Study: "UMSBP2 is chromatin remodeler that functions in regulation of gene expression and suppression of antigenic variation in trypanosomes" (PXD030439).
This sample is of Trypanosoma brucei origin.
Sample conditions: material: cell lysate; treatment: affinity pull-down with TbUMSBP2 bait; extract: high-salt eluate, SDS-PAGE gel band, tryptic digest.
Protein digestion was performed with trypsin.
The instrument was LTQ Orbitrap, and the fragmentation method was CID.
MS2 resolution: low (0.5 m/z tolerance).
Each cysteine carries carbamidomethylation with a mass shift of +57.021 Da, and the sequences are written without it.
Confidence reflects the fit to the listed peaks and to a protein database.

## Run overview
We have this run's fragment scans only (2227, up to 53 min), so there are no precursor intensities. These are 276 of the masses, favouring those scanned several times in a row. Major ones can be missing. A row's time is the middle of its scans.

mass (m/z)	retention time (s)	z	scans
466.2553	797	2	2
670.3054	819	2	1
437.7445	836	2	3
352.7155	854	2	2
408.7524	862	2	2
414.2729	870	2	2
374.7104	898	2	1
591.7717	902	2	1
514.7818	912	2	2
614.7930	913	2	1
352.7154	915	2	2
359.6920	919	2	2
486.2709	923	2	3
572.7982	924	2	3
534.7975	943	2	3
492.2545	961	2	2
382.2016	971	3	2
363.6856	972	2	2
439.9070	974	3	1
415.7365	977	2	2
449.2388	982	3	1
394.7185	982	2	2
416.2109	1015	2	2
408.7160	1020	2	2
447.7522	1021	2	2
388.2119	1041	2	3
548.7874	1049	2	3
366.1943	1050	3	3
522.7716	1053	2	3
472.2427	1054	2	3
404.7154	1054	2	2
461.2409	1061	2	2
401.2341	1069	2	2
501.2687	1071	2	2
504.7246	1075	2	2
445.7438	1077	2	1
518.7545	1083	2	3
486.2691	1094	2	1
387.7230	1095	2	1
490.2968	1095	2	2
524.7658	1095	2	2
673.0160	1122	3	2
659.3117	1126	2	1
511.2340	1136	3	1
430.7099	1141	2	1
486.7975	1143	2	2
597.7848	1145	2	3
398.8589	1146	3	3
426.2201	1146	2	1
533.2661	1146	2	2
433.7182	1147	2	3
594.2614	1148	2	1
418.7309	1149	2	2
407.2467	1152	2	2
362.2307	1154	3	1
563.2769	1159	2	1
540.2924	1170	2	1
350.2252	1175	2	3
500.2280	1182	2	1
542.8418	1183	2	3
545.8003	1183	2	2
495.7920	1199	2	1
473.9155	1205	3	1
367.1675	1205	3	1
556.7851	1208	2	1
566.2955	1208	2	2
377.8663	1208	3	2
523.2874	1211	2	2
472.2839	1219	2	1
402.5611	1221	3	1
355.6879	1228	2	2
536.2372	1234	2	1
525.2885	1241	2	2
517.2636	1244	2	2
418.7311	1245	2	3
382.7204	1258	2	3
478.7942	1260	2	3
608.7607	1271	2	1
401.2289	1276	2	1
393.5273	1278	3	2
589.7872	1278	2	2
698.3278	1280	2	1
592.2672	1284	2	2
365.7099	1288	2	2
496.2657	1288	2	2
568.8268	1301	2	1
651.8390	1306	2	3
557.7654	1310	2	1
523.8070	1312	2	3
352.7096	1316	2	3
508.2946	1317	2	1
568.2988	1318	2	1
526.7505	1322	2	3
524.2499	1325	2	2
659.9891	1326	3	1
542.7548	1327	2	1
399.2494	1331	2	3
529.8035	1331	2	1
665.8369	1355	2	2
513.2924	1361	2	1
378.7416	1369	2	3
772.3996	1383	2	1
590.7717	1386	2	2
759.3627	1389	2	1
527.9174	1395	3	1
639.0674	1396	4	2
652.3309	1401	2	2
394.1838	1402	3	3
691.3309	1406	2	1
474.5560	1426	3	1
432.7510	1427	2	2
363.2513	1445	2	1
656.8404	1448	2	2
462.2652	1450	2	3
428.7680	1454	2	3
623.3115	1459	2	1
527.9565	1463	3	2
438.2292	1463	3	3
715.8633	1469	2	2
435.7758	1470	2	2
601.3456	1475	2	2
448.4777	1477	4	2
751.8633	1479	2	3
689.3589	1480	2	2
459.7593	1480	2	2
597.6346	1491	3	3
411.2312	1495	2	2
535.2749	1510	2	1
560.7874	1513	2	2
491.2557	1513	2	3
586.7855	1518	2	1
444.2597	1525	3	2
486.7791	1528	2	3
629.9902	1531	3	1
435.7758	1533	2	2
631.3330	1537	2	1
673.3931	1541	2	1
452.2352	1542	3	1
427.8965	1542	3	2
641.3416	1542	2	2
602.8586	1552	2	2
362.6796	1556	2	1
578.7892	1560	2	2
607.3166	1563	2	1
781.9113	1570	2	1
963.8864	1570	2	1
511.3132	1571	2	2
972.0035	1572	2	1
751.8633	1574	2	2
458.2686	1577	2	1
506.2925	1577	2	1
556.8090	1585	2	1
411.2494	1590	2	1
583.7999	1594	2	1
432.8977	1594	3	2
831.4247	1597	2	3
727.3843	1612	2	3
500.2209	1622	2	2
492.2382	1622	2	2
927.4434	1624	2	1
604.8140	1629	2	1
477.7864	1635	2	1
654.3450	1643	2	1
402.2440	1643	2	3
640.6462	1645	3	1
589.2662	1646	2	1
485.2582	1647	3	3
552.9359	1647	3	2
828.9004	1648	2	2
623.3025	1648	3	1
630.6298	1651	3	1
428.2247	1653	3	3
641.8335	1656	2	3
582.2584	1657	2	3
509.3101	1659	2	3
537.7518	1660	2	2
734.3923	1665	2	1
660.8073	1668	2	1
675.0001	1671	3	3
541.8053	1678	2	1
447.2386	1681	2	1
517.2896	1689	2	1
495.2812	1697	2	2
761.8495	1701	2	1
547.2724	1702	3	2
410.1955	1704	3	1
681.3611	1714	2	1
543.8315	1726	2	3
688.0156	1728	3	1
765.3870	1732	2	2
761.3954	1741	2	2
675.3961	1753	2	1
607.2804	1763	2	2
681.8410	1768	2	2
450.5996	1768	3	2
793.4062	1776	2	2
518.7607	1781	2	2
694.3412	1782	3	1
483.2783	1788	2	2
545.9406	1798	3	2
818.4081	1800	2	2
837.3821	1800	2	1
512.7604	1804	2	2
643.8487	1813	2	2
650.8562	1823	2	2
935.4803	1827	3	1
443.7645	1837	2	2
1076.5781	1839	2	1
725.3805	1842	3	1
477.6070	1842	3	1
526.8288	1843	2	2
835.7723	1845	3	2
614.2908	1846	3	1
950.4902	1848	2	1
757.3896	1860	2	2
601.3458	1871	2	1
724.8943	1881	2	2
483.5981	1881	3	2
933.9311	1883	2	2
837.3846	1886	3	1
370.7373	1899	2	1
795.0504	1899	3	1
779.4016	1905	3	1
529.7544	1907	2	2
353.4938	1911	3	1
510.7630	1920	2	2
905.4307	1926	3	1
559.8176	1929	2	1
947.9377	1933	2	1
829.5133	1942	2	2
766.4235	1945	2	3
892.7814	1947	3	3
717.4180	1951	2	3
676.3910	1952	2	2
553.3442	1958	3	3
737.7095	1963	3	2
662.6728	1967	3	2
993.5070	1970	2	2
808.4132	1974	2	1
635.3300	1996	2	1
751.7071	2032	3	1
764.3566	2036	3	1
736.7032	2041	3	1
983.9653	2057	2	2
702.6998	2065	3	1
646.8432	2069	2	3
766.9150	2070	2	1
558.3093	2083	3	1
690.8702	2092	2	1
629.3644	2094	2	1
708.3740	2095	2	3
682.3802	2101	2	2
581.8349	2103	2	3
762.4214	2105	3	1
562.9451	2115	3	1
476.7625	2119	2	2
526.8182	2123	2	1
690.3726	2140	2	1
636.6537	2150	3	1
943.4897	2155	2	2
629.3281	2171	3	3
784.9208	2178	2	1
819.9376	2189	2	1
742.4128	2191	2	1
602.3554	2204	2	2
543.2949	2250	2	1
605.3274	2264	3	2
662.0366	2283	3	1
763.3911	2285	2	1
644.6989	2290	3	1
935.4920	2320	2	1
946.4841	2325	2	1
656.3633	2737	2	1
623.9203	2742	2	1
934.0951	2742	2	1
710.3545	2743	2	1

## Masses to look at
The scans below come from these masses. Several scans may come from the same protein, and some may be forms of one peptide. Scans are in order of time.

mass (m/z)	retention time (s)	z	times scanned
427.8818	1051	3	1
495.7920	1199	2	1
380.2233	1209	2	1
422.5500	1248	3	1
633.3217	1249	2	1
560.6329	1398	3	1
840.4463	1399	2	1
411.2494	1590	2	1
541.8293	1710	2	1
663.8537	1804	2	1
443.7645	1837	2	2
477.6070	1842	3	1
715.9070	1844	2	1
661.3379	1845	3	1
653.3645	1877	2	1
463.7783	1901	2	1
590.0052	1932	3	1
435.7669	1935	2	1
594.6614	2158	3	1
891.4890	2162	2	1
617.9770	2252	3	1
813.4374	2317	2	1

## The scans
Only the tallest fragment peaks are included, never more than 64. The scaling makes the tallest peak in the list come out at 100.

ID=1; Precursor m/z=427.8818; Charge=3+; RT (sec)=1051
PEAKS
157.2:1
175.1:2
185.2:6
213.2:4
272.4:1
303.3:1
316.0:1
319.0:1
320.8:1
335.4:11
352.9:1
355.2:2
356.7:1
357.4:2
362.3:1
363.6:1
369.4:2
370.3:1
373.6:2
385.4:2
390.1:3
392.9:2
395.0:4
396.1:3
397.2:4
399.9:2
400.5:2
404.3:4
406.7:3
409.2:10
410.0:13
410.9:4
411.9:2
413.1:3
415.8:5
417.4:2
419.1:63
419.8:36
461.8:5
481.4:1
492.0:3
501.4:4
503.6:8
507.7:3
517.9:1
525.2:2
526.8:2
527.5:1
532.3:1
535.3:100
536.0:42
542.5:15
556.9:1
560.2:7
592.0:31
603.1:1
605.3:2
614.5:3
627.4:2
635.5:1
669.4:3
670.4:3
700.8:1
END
Annotation: 404.3 is y6++; 461.8 is y7++; 535.3 is y8++; 592.0 is y9++; 213.2 is b2; 185.2 is a2
Peptide matches: {"VIM[+15.9949]DRDTYPR": "99%"}

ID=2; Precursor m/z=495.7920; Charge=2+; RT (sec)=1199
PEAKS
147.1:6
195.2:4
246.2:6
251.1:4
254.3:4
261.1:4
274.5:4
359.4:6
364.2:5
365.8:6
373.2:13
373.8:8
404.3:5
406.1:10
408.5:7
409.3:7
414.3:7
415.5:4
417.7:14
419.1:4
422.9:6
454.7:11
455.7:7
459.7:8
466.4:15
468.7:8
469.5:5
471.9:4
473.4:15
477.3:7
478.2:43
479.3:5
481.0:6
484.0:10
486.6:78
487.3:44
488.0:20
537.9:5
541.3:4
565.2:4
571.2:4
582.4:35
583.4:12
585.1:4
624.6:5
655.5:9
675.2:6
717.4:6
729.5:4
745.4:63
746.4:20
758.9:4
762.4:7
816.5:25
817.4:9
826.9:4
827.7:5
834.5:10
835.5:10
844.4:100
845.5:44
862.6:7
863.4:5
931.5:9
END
Annotation: 147.1 is y1; 246.2 is y2; 409.3 is y3; 834.5 is y7; 417.7 is y7++; 254.3 is b2; 582.4 is b5; 745.4 is b6; 373.2 is b6++; 844.4 is b7; 816.5 is y7-H2O or a7; 486.6 is precursor-H2O++; 583.4 is b5 isotope; 746.4 is b6 isotope; 845.5 is b7 isotope
Peptide matches: {"RPLSQYVK": "99%"}

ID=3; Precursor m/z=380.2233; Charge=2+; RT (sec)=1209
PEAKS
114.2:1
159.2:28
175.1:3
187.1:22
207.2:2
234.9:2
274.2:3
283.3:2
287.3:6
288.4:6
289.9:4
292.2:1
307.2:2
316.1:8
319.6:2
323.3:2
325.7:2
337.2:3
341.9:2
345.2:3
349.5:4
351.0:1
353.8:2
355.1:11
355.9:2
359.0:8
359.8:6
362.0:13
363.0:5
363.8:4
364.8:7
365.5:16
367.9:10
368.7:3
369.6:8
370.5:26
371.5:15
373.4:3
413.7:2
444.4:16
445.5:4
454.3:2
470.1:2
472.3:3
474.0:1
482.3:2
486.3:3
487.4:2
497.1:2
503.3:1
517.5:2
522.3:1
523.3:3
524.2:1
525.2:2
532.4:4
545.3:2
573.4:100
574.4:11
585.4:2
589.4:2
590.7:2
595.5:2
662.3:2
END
Annotation: 175.1 is y1; 274.2 is y2; 444.4 is y4; 573.4 is y5; 287.3 is y5++; 187.1 is b2; 316.1 is b3; 373.4 is b4; 486.3 is b5; 355.1 is b4-H2O; 159.2 is a2; 345.2 is a4; 445.5 is y4 isotope; 574.4 is y5 isotope
Peptide matches: {"SVEGIVR": "75%"}

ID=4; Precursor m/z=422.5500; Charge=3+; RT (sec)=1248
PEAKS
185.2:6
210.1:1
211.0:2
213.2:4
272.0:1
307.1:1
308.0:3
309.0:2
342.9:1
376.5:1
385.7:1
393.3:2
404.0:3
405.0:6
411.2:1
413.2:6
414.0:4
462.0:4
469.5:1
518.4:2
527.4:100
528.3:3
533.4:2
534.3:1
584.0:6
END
Against scan 1, the neutral mass is about 16.00 Da lighter. Shared peaks include scan 1's b2 and y7++. Moved by the same mass, divided by the ion's charge: that scan's y8++ to 527.4, y9++ to 584.0.
Annotation: 462.0 is y7++; 527.4 is y8++; 584.0 is y9++; 213.2 is b2; 185.2 is a2
Peptide matches: {"VIMDRDTYPR": "99%"}

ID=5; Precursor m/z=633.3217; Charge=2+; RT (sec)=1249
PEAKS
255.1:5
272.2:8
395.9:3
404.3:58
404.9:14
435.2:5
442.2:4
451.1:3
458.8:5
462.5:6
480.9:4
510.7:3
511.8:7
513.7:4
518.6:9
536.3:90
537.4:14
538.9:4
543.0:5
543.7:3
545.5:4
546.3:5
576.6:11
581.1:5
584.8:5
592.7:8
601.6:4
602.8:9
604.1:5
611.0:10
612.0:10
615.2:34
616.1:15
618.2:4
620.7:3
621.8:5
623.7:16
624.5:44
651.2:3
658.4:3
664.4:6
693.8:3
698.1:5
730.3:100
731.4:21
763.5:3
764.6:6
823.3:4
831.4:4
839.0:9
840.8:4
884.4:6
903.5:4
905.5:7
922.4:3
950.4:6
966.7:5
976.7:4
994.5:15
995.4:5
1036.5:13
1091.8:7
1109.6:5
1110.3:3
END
Annotation: 272.2 is y2; 435.2 is y3; 536.3 is y4; 404.3 is y6++; 922.4 is y7; 615.2 is b5; 730.3 is b6; 831.4 is b7; 994.5 is b8; 255.1 is y2-NH3; 1036.5 is y8-NH3; 624.5 is precursor-H2O++; 537.4 is y4 isotope; 616.1 is b5 isotope; 731.4 is b6 isotope; 995.4 is b8 isotope
Peptide matches: {"VIMDRDTYPR": "99%"}

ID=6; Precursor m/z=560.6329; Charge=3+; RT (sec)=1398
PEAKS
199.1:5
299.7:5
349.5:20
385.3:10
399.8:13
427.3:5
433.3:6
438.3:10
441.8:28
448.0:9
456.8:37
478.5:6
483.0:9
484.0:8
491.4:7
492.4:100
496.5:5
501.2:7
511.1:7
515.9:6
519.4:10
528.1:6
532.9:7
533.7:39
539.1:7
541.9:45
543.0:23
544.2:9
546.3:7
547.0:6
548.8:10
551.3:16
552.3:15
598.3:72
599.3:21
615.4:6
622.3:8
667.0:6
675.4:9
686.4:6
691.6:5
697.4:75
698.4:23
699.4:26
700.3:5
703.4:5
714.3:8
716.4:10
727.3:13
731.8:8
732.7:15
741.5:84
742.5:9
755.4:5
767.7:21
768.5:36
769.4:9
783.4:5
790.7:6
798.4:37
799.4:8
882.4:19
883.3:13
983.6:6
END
Annotation: 438.3 is y4; 598.3 is y5; 299.7 is y5++; 697.4 is y6; 768.5 is y7; 882.4 is y8; 441.8 is y8++; 491.4 is y9++; 741.5 is y14++; 199.1 is b2; 699.4 is b7; 798.4 is b8; 399.8 is b8++; 456.8 is b9++; 983.6 is b10; 492.4 is b10++; 541.9 is b11++; 703.4 is b13++; 767.7 is b15++; 532.9 is b11-H2O++; 599.3 is y5 isotope; 698.4 is y6 isotope; 700.3 is b7 isotope; 769.4 is y7 isotope; 799.4 is b8 isotope; 883.3 is y8 isotope
Peptide matches: {"VVVKDSAVNAVCYGAK": "99%"}

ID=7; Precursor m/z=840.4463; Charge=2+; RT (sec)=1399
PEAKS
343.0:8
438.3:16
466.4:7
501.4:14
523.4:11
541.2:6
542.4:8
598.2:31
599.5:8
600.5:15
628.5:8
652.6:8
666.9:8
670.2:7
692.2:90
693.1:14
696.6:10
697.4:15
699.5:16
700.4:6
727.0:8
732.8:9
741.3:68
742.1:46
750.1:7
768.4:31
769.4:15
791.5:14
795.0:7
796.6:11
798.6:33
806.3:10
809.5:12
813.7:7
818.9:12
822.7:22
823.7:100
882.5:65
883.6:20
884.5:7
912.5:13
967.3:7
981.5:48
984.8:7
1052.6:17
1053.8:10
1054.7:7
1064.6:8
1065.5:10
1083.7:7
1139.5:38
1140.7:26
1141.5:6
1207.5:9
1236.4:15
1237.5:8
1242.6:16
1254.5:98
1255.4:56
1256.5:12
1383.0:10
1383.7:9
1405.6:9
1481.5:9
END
Same neutral mass as scan 6, in a different charge state and at about the same time. The peaks in common include that scan's b7, b8, y4, y5, y6, y7, y8 and y14++.
Annotation: 438.3 is y4; 598.2 is y5; 697.4 is y6; 768.4 is y7; 882.5 is y8; 981.5 is y9; 1052.6 is y10; 1139.5 is y11; 1254.5 is y12; 692.2 is y13++; 1481.5 is y14; 741.3 is y14++; 541.2 is b5; 628.5 is b6; 699.5 is b7; 798.6 is b8; 912.5 is b9; 1242.6 is b12; 1405.6 is b13; 523.4 is b5-H2O; 1064.6 is b11-H2O; 1065.5 is b11-NH3; 600.5 is a6; 700.4 is b7 isotope; 769.4 is y7 isotope; 883.6 is y8 isotope; 1140.7 is y11 isotope; 1255.4 is y12 isotope
Peptide matches: {"VVVKDSAVNAVCYGAK": "99%"}

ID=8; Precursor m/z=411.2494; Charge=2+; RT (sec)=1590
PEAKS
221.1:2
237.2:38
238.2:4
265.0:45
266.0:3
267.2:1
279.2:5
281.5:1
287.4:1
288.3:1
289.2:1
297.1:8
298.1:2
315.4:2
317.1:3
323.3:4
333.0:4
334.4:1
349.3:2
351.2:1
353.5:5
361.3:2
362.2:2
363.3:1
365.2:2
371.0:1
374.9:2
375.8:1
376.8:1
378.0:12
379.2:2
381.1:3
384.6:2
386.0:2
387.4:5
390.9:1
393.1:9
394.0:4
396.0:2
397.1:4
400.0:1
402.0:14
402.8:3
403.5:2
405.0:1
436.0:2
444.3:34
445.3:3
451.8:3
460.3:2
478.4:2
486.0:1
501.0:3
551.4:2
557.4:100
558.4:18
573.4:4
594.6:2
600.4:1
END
Annotation: 387.4 is y3; 444.3 is y4; 557.4 is y5; 265.0 is b2; 378.0 is b3; 237.2 is a2; 402.0 is precursor-H2O++; 379.2 is b3 isotope; 445.3 is y4 isotope; 558.4 is y5 isotope
Peptide matches: {"TYIGVLR": "80%"}

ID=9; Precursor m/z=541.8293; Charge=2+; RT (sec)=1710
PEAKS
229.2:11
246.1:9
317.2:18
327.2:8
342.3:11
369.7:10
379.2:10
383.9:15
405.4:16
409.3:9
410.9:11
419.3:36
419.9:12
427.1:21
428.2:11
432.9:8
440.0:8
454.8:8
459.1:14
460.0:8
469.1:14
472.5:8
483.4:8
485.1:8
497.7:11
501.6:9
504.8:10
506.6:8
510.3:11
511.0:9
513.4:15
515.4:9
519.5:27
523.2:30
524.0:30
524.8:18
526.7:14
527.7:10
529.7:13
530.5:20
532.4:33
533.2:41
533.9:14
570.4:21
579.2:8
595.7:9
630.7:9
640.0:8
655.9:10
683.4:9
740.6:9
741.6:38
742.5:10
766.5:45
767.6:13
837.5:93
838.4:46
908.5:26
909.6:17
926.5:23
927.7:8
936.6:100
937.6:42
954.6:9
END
Annotation: 246.1 is y2; 317.2 is y3; 683.4 is y7; 342.3 is y7++; 740.6 is y8; 926.5 is y9; 766.5 is b7; 837.5 is b8; 419.3 is b8++; 936.6 is b9; 513.4 is y5 or b4; 570.4 is y6 or b5; 533.2 is precursor-H2O++; 767.6 is b7 isotope; 838.4 is b8 isotope; 937.6 is b9 isotope
Peptide matches: {"RWGLGPVAVK": "99%"}

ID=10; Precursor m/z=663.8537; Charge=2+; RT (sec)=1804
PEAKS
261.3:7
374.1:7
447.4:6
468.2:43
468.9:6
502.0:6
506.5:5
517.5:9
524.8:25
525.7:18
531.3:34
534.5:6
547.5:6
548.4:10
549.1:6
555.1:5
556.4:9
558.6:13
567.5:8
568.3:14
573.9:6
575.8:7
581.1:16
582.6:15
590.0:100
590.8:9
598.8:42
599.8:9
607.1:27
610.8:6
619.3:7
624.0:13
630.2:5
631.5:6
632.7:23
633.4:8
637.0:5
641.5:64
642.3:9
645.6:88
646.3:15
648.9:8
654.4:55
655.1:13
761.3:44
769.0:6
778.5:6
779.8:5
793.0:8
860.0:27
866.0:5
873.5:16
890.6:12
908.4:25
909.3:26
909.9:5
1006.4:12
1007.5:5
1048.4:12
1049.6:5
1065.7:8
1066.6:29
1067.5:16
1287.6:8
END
Annotation: 531.3 is y5; 761.3 is y7; 908.4 is y8; 1066.6 is y10; 261.3 is b2; 642.3 is y6-H2O; 548.4 is b5-H2O; 778.5 is b7-H2O; 654.4 is precursor-H2O++; 1067.5 is y10 isotope
Peptide matches: {"IFGTFTEPSTVK": "90%"}

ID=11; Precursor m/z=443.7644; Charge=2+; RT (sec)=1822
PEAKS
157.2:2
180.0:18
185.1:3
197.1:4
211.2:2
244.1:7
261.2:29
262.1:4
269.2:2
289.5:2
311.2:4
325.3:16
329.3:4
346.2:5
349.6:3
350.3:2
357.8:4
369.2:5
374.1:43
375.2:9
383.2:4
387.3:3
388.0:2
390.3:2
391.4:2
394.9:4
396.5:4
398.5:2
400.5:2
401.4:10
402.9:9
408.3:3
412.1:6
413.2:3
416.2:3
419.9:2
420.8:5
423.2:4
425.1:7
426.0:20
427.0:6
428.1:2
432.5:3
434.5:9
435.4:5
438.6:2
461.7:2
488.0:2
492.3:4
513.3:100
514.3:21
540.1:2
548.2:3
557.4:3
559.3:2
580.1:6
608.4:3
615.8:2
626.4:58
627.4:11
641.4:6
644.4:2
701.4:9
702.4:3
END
Annotation: 416.2 is y4; 513.3 is y5; 626.4 is y6; 261.2 is b2; 374.1 is b3; 641.4 is b6; 346.2 is a3; 375.2 is b3 isotope; 514.3 is y5 isotope; 627.4 is y6 isotope
Peptide matches: {"LM[+15.9949]IPGLAR": "98%"}

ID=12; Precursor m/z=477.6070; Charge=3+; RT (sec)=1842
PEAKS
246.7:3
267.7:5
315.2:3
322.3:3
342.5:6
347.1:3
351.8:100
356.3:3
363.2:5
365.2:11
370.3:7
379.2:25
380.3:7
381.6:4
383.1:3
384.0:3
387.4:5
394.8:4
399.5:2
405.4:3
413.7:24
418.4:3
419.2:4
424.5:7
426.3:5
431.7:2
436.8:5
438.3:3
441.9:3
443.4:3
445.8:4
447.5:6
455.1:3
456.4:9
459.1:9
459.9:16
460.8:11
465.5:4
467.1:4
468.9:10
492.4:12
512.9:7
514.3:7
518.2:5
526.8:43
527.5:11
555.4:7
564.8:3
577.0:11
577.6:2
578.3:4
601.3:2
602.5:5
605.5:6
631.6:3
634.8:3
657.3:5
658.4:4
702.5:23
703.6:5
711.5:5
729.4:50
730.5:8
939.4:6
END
Annotation: 322.3 is y2; 379.2 is y3; 492.4 is y4; 605.5 is y5; 702.5 is y6; 351.8 is y6++; 387.4 is y7++; 729.4 is b7; 365.2 is b7++; 413.7 is b8++; 526.8 is b10++; 555.4 is b11++; 380.3 is y3 isotope; 703.6 is y6 isotope; 730.5 is b7 isotope
Peptide matches: {"SKLEEAAPIIGFR": "99%"}

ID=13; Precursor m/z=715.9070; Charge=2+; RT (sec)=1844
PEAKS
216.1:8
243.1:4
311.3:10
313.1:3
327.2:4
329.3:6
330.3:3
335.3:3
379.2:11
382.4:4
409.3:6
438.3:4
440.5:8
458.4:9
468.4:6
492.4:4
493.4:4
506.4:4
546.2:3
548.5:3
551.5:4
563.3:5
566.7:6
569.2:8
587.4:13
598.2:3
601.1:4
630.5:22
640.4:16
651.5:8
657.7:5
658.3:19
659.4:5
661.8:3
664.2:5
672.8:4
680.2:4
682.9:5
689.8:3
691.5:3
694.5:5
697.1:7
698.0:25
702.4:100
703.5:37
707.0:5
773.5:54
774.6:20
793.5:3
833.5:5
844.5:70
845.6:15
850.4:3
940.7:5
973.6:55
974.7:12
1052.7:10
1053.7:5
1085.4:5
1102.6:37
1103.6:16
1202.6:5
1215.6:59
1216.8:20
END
Same neutral mass as scan 12, at another charge and at about the same time. The peaks in common include scan 12's y3, y4 and y6.
Annotation: 379.2 is y3; 492.4 is y4; 702.4 is y6; 773.5 is y7; 844.5 is y8; 973.6 is y9; 1102.6 is y10; 1215.6 is y11; 216.1 is b2; 329.3 is b3; 458.4 is b4; 658.3 is b6; 1052.7 is b10; 311.3 is b3-H2O; 640.4 is b6-H2O; 587.4 is b5 or y5-H2O; 707.0 is precursor-H2O++; 659.4 is b6 isotope; 703.5 is y6 isotope; 774.6 is y7 isotope; 845.6 is y8 isotope; 974.7 is y9 isotope; 1053.7 is b10 isotope; 1103.6 is y10 isotope; 1216.8 is y11 isotope
Peptide matches: {"SKLEEAAPIIGFR": "99%"}

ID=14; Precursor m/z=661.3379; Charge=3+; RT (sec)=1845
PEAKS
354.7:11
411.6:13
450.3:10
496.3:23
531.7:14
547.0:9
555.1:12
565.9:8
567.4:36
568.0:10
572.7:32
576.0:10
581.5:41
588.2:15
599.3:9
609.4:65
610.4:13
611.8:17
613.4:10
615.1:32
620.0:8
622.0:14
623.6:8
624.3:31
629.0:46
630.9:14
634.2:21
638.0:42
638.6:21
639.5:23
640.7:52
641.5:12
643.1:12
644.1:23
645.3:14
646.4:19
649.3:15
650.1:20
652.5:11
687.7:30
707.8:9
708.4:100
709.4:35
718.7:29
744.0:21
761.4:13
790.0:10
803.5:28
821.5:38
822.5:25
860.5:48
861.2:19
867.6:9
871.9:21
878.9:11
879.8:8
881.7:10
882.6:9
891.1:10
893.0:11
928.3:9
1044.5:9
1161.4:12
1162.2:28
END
Annotation: 496.3 is y4; 609.4 is y5; 708.4 is y6; 821.5 is y7; 576.0 is y10++; 718.7 is y12++; 860.5 is y15++; 531.7 is b9++; 1161.4 is b10; 581.5 is b10++; 638.0 is b11++; 687.7 is b12++; 744.0 is b13++; 629.0 is b11-H2O++; 803.5 is y14++ or y7-H2O; 610.4 is y5 isotope; 709.4 is y6 isotope; 822.5 is y7 isotope
Peptide matches: {"FDNGIERDDVIVLM[+15.9949]TTK": "99%"}

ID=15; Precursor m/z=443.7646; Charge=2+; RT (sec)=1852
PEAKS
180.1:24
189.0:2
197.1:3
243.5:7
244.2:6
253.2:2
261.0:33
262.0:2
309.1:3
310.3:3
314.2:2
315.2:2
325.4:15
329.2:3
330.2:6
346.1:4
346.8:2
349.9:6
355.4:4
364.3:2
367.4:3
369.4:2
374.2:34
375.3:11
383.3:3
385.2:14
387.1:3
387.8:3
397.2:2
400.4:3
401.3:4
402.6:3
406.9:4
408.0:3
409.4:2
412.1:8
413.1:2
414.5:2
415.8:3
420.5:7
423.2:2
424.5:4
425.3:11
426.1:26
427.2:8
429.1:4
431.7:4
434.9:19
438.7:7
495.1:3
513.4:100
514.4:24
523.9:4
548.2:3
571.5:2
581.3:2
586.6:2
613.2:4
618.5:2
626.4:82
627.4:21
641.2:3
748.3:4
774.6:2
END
Same precursor as scan 11 and at about the same time. The peaks in common include scan 11's b2, b3, b6, y5 and y6.
Annotation: 513.4 is y5; 626.4 is y6; 261.0 is b2; 374.2 is b3; 641.2 is b6; 346.1 is a3; 434.9 is precursor-H2O++; 375.3 is b3 isotope; 514.4 is y5 isotope; 627.4 is y6 isotope
Peptide matches: {"LM[+15.9949]IPGLAR": "98%"}

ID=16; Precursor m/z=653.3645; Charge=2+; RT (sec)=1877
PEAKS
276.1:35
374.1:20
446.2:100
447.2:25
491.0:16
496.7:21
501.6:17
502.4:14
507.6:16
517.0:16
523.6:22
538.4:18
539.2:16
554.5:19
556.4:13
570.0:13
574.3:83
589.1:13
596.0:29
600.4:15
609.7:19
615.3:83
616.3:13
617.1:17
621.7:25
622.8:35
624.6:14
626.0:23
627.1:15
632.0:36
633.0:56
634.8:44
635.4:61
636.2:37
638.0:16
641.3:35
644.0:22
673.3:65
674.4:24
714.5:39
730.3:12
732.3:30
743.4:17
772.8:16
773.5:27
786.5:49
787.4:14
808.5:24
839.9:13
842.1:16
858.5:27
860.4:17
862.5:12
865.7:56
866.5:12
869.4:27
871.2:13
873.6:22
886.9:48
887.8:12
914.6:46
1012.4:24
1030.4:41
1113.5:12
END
Annotation: 276.1 is y2; 446.2 is y4; 574.3 is y5; 673.3 is y6; 786.5 is y7; 914.6 is y8; 732.3 is b6; 860.4 is b7; 1030.4 is b9; 374.1 is b3-H2O; 1012.4 is b9-H2O; 1113.5 is b10-H2O; 447.2 is y4 isotope; 674.4 is y6 isotope; 787.4 is y7 isotope
Peptide matches: {"EYVQIVQGLTR": "99%"}

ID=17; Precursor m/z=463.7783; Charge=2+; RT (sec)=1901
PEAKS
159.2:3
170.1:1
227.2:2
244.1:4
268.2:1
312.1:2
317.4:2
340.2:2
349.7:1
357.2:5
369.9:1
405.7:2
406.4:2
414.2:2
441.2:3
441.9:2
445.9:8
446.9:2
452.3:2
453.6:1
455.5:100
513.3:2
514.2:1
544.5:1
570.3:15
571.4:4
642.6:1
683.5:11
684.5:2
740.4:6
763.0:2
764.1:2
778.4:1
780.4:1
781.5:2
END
Against scan 9, this peptide measures about 156.10 Da lighter. Shared peaks include scan 9's y3, y7 and y8.
Annotation: 317.4 is y3; 513.3 is y5; 570.3 is y6; 683.5 is y7; 740.4 is y8; 244.1 is b2; 357.2 is b3; 414.2 is b4; 571.4 is y6 isotope; 684.5 is y7 isotope
Peptide matches: {"WGLGPVAVK": "99%"}

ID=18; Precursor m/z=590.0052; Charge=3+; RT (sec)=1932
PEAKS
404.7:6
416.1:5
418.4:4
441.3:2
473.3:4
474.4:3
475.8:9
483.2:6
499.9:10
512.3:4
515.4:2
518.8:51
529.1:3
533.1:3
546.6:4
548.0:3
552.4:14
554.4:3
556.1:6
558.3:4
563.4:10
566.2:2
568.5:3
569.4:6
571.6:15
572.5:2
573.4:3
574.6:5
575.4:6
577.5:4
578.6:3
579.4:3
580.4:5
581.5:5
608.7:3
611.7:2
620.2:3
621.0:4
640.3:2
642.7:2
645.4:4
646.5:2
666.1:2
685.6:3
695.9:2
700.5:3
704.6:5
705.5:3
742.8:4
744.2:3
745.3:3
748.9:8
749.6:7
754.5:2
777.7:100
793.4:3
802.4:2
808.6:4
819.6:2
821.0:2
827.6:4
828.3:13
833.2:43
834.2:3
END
Annotation: 808.6 is y8; 748.9 is y13++; 499.9 is y13+++; 777.7 is y14++; 518.8 is y14+++; 828.3 is y15++; 552.4 is y15+++
Peptide matches: {"LTGPCFQRPPLIAAVK": "90%"}

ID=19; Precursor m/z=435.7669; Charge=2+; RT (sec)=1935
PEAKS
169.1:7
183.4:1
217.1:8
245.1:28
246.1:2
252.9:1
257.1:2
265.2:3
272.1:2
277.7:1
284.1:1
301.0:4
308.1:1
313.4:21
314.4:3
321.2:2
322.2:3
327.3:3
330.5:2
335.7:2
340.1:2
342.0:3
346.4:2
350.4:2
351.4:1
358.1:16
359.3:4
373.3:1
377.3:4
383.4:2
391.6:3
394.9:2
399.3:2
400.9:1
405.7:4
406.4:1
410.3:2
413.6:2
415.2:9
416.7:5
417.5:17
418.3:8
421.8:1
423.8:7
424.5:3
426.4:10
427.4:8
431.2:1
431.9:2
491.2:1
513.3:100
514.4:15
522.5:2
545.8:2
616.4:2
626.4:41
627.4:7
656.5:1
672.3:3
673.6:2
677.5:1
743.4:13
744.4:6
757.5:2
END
Relative to scan 11, this peptide measures about 16.00 Da lighter. Shared peaks include that scan's y5 and y6. Shifted by that mass: that scan's b2 to 245.1, b3 to 358.1.
Annotation: 359.3 is y3; 513.3 is y5; 626.4 is y6; 245.1 is b2; 358.1 is b3; 399.3 is y4-NH3; 217.1 is a2; 514.4 is y5 isotope; 627.4 is y6 isotope
Peptide matches: {"LMIPGLAR": "99%"}

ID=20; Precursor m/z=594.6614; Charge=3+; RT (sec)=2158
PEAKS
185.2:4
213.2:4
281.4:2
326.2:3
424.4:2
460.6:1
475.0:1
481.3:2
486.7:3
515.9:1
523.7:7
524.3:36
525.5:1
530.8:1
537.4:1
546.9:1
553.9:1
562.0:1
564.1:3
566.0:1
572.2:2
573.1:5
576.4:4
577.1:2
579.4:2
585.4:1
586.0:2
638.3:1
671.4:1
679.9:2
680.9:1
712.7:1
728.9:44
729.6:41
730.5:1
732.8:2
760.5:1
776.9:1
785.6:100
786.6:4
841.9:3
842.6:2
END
Annotation: nothing assigned
Peptide matches: no confident match

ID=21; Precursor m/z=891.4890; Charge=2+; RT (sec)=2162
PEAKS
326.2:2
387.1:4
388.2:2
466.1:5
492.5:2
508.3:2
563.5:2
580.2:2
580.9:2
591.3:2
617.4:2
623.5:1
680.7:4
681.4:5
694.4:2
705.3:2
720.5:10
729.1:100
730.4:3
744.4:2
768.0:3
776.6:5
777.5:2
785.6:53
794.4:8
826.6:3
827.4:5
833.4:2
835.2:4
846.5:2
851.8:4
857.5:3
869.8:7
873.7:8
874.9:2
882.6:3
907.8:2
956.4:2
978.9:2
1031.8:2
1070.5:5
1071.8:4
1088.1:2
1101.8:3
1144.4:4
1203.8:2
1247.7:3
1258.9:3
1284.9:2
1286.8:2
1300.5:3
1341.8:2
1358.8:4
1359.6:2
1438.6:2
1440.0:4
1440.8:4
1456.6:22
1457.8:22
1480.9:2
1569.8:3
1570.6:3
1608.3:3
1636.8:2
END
Annotation: 466.1 is y3; 580.2 is y4; 681.4 is y5; 794.4 is y6; 1070.5 is y8; 1456.6 is y11; 729.1 is y11++; 1569.8 is y12; 785.6 is y12++; 326.2 is b3; 1438.6 is y11-H2O; 857.5 is b7-H2O; 882.6 is precursor-H2O++; 1457.8 is y11 isotope; 1570.6 is y12 isotope
Peptide matches: {"VILPCEYLLTNYKR": "99%"}

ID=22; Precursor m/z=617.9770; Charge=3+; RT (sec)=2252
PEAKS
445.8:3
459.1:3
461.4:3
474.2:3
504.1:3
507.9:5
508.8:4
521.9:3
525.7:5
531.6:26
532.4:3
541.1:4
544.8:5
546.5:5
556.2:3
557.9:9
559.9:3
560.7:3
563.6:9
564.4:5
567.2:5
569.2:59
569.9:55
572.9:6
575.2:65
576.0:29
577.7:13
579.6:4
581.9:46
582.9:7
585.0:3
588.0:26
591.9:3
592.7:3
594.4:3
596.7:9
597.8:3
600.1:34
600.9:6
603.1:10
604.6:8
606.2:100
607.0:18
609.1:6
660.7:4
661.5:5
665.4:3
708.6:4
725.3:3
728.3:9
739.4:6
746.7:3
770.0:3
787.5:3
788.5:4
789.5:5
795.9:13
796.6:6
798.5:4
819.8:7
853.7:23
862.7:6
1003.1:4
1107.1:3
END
Annotation: nothing assigned
Peptide matches: unknown

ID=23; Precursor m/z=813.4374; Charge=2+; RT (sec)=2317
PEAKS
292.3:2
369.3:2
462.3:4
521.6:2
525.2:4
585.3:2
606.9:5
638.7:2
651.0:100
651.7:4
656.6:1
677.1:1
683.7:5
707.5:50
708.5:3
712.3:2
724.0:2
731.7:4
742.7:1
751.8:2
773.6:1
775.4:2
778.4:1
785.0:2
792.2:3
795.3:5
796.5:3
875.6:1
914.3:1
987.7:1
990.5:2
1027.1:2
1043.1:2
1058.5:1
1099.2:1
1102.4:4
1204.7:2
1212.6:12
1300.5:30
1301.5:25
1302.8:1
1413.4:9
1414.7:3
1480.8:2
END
Against scan 21, this peptide measures about 156.10 Da lighter. Shifted by that mass, divided by the ion's charge: scan 21's y5 to 525.2 (y4 here), y11 to 1300.5 (y10 here), y11++ to 651.0 (y10++ here), y12 to 1413.4 (y11 here), y12++ to 707.5 (y11++ here).
Annotation: 525.2 is y4; 1300.5 is y10; 651.0 is y10++; 1413.4 is y11; 707.5 is y11++; 712.3 is b6; 1301.5 is y10 isotope
Peptide matches: {"VILPCEYLLTNYK": "99%"}

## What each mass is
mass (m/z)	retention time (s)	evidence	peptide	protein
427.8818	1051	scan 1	VIM[+15.9949]DRDTYPR	Centromere/microtubule binding protein cbf5, putative (Q38CM1)
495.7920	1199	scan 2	RPLSQYVK	Centromere/microtubule binding protein cbf5, putative (Q38CM1)
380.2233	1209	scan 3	SVEGIVR (uncertain)	-
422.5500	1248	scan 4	VIMDRDTYPR	Centromere/microtubule binding protein cbf5, putative (Q38CM1)
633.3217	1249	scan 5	VIMDRDTYPR	Centromere/microtubule binding protein cbf5, putative (Q38CM1)
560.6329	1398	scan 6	VVVKDSAVNAVCYGAK	Centromere/microtubule binding protein cbf5, putative (Q38CM1)
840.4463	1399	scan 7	VVVKDSAVNAVCYGAK	Centromere/microtubule binding protein cbf5, putative (Q38CM1)
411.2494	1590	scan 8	TYIGVLR (uncertain)	Centromere/microtubule binding protein cbf5, putative (Q38CM1), if the peptide is right
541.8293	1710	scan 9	RWGLGPVAVK	Centromere/microtubule binding protein cbf5, putative (Q38CM1)
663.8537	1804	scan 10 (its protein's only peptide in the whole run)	IFGTFTEPSTVK	RPL4 (rests on one peptide)
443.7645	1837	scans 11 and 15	LM[+15.9949]IPGLAR	Centromere/microtubule binding protein cbf5, putative (Q38CM1)
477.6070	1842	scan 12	SKLEEAAPIIGFR	Tb08.12O16.540
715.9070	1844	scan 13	SKLEEAAPIIGFR	Tb08.12O16.540
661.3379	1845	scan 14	FDNGIERDDVIVLM[+15.9949]TTK	Centromere/microtubule binding protein cbf5, putative (Q38CM1)
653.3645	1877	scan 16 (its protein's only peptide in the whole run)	EYVQIVQGLTR	Tb03.48O8.630 (rests on one peptide)
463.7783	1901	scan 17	WGLGPVAVK	Centromere/microtubule binding protein cbf5, putative (Q38CM1)
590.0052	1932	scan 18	LTGPCFQRPPLIAAVK	Centromere/microtubule binding protein cbf5, putative (Q38CM1)
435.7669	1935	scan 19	LMIPGLAR	Centromere/microtubule binding protein cbf5, putative (Q38CM1)
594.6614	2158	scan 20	unknown	-
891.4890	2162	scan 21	VILPCEYLLTNYKR	Centromere/microtubule binding protein cbf5, putative (Q38CM1)
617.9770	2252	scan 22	unknown	-
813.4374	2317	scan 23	VILPCEYLLTNYK	Centromere/microtubule binding protein cbf5, putative (Q38CM1)

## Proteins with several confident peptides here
- Scans 1, 2, 4, 5, 6, 7, 9, 11, 14, 15, 17, 18, 19, 21 and 23: 10 peptides of Centromere/microtubule binding protein cbf5, putative (Tb10.100.0060, Q38CM1). These scans cover residues 62-69, 156-171, 265-319 and 349-368 of its 427 residues. Scan 8 may belong here too.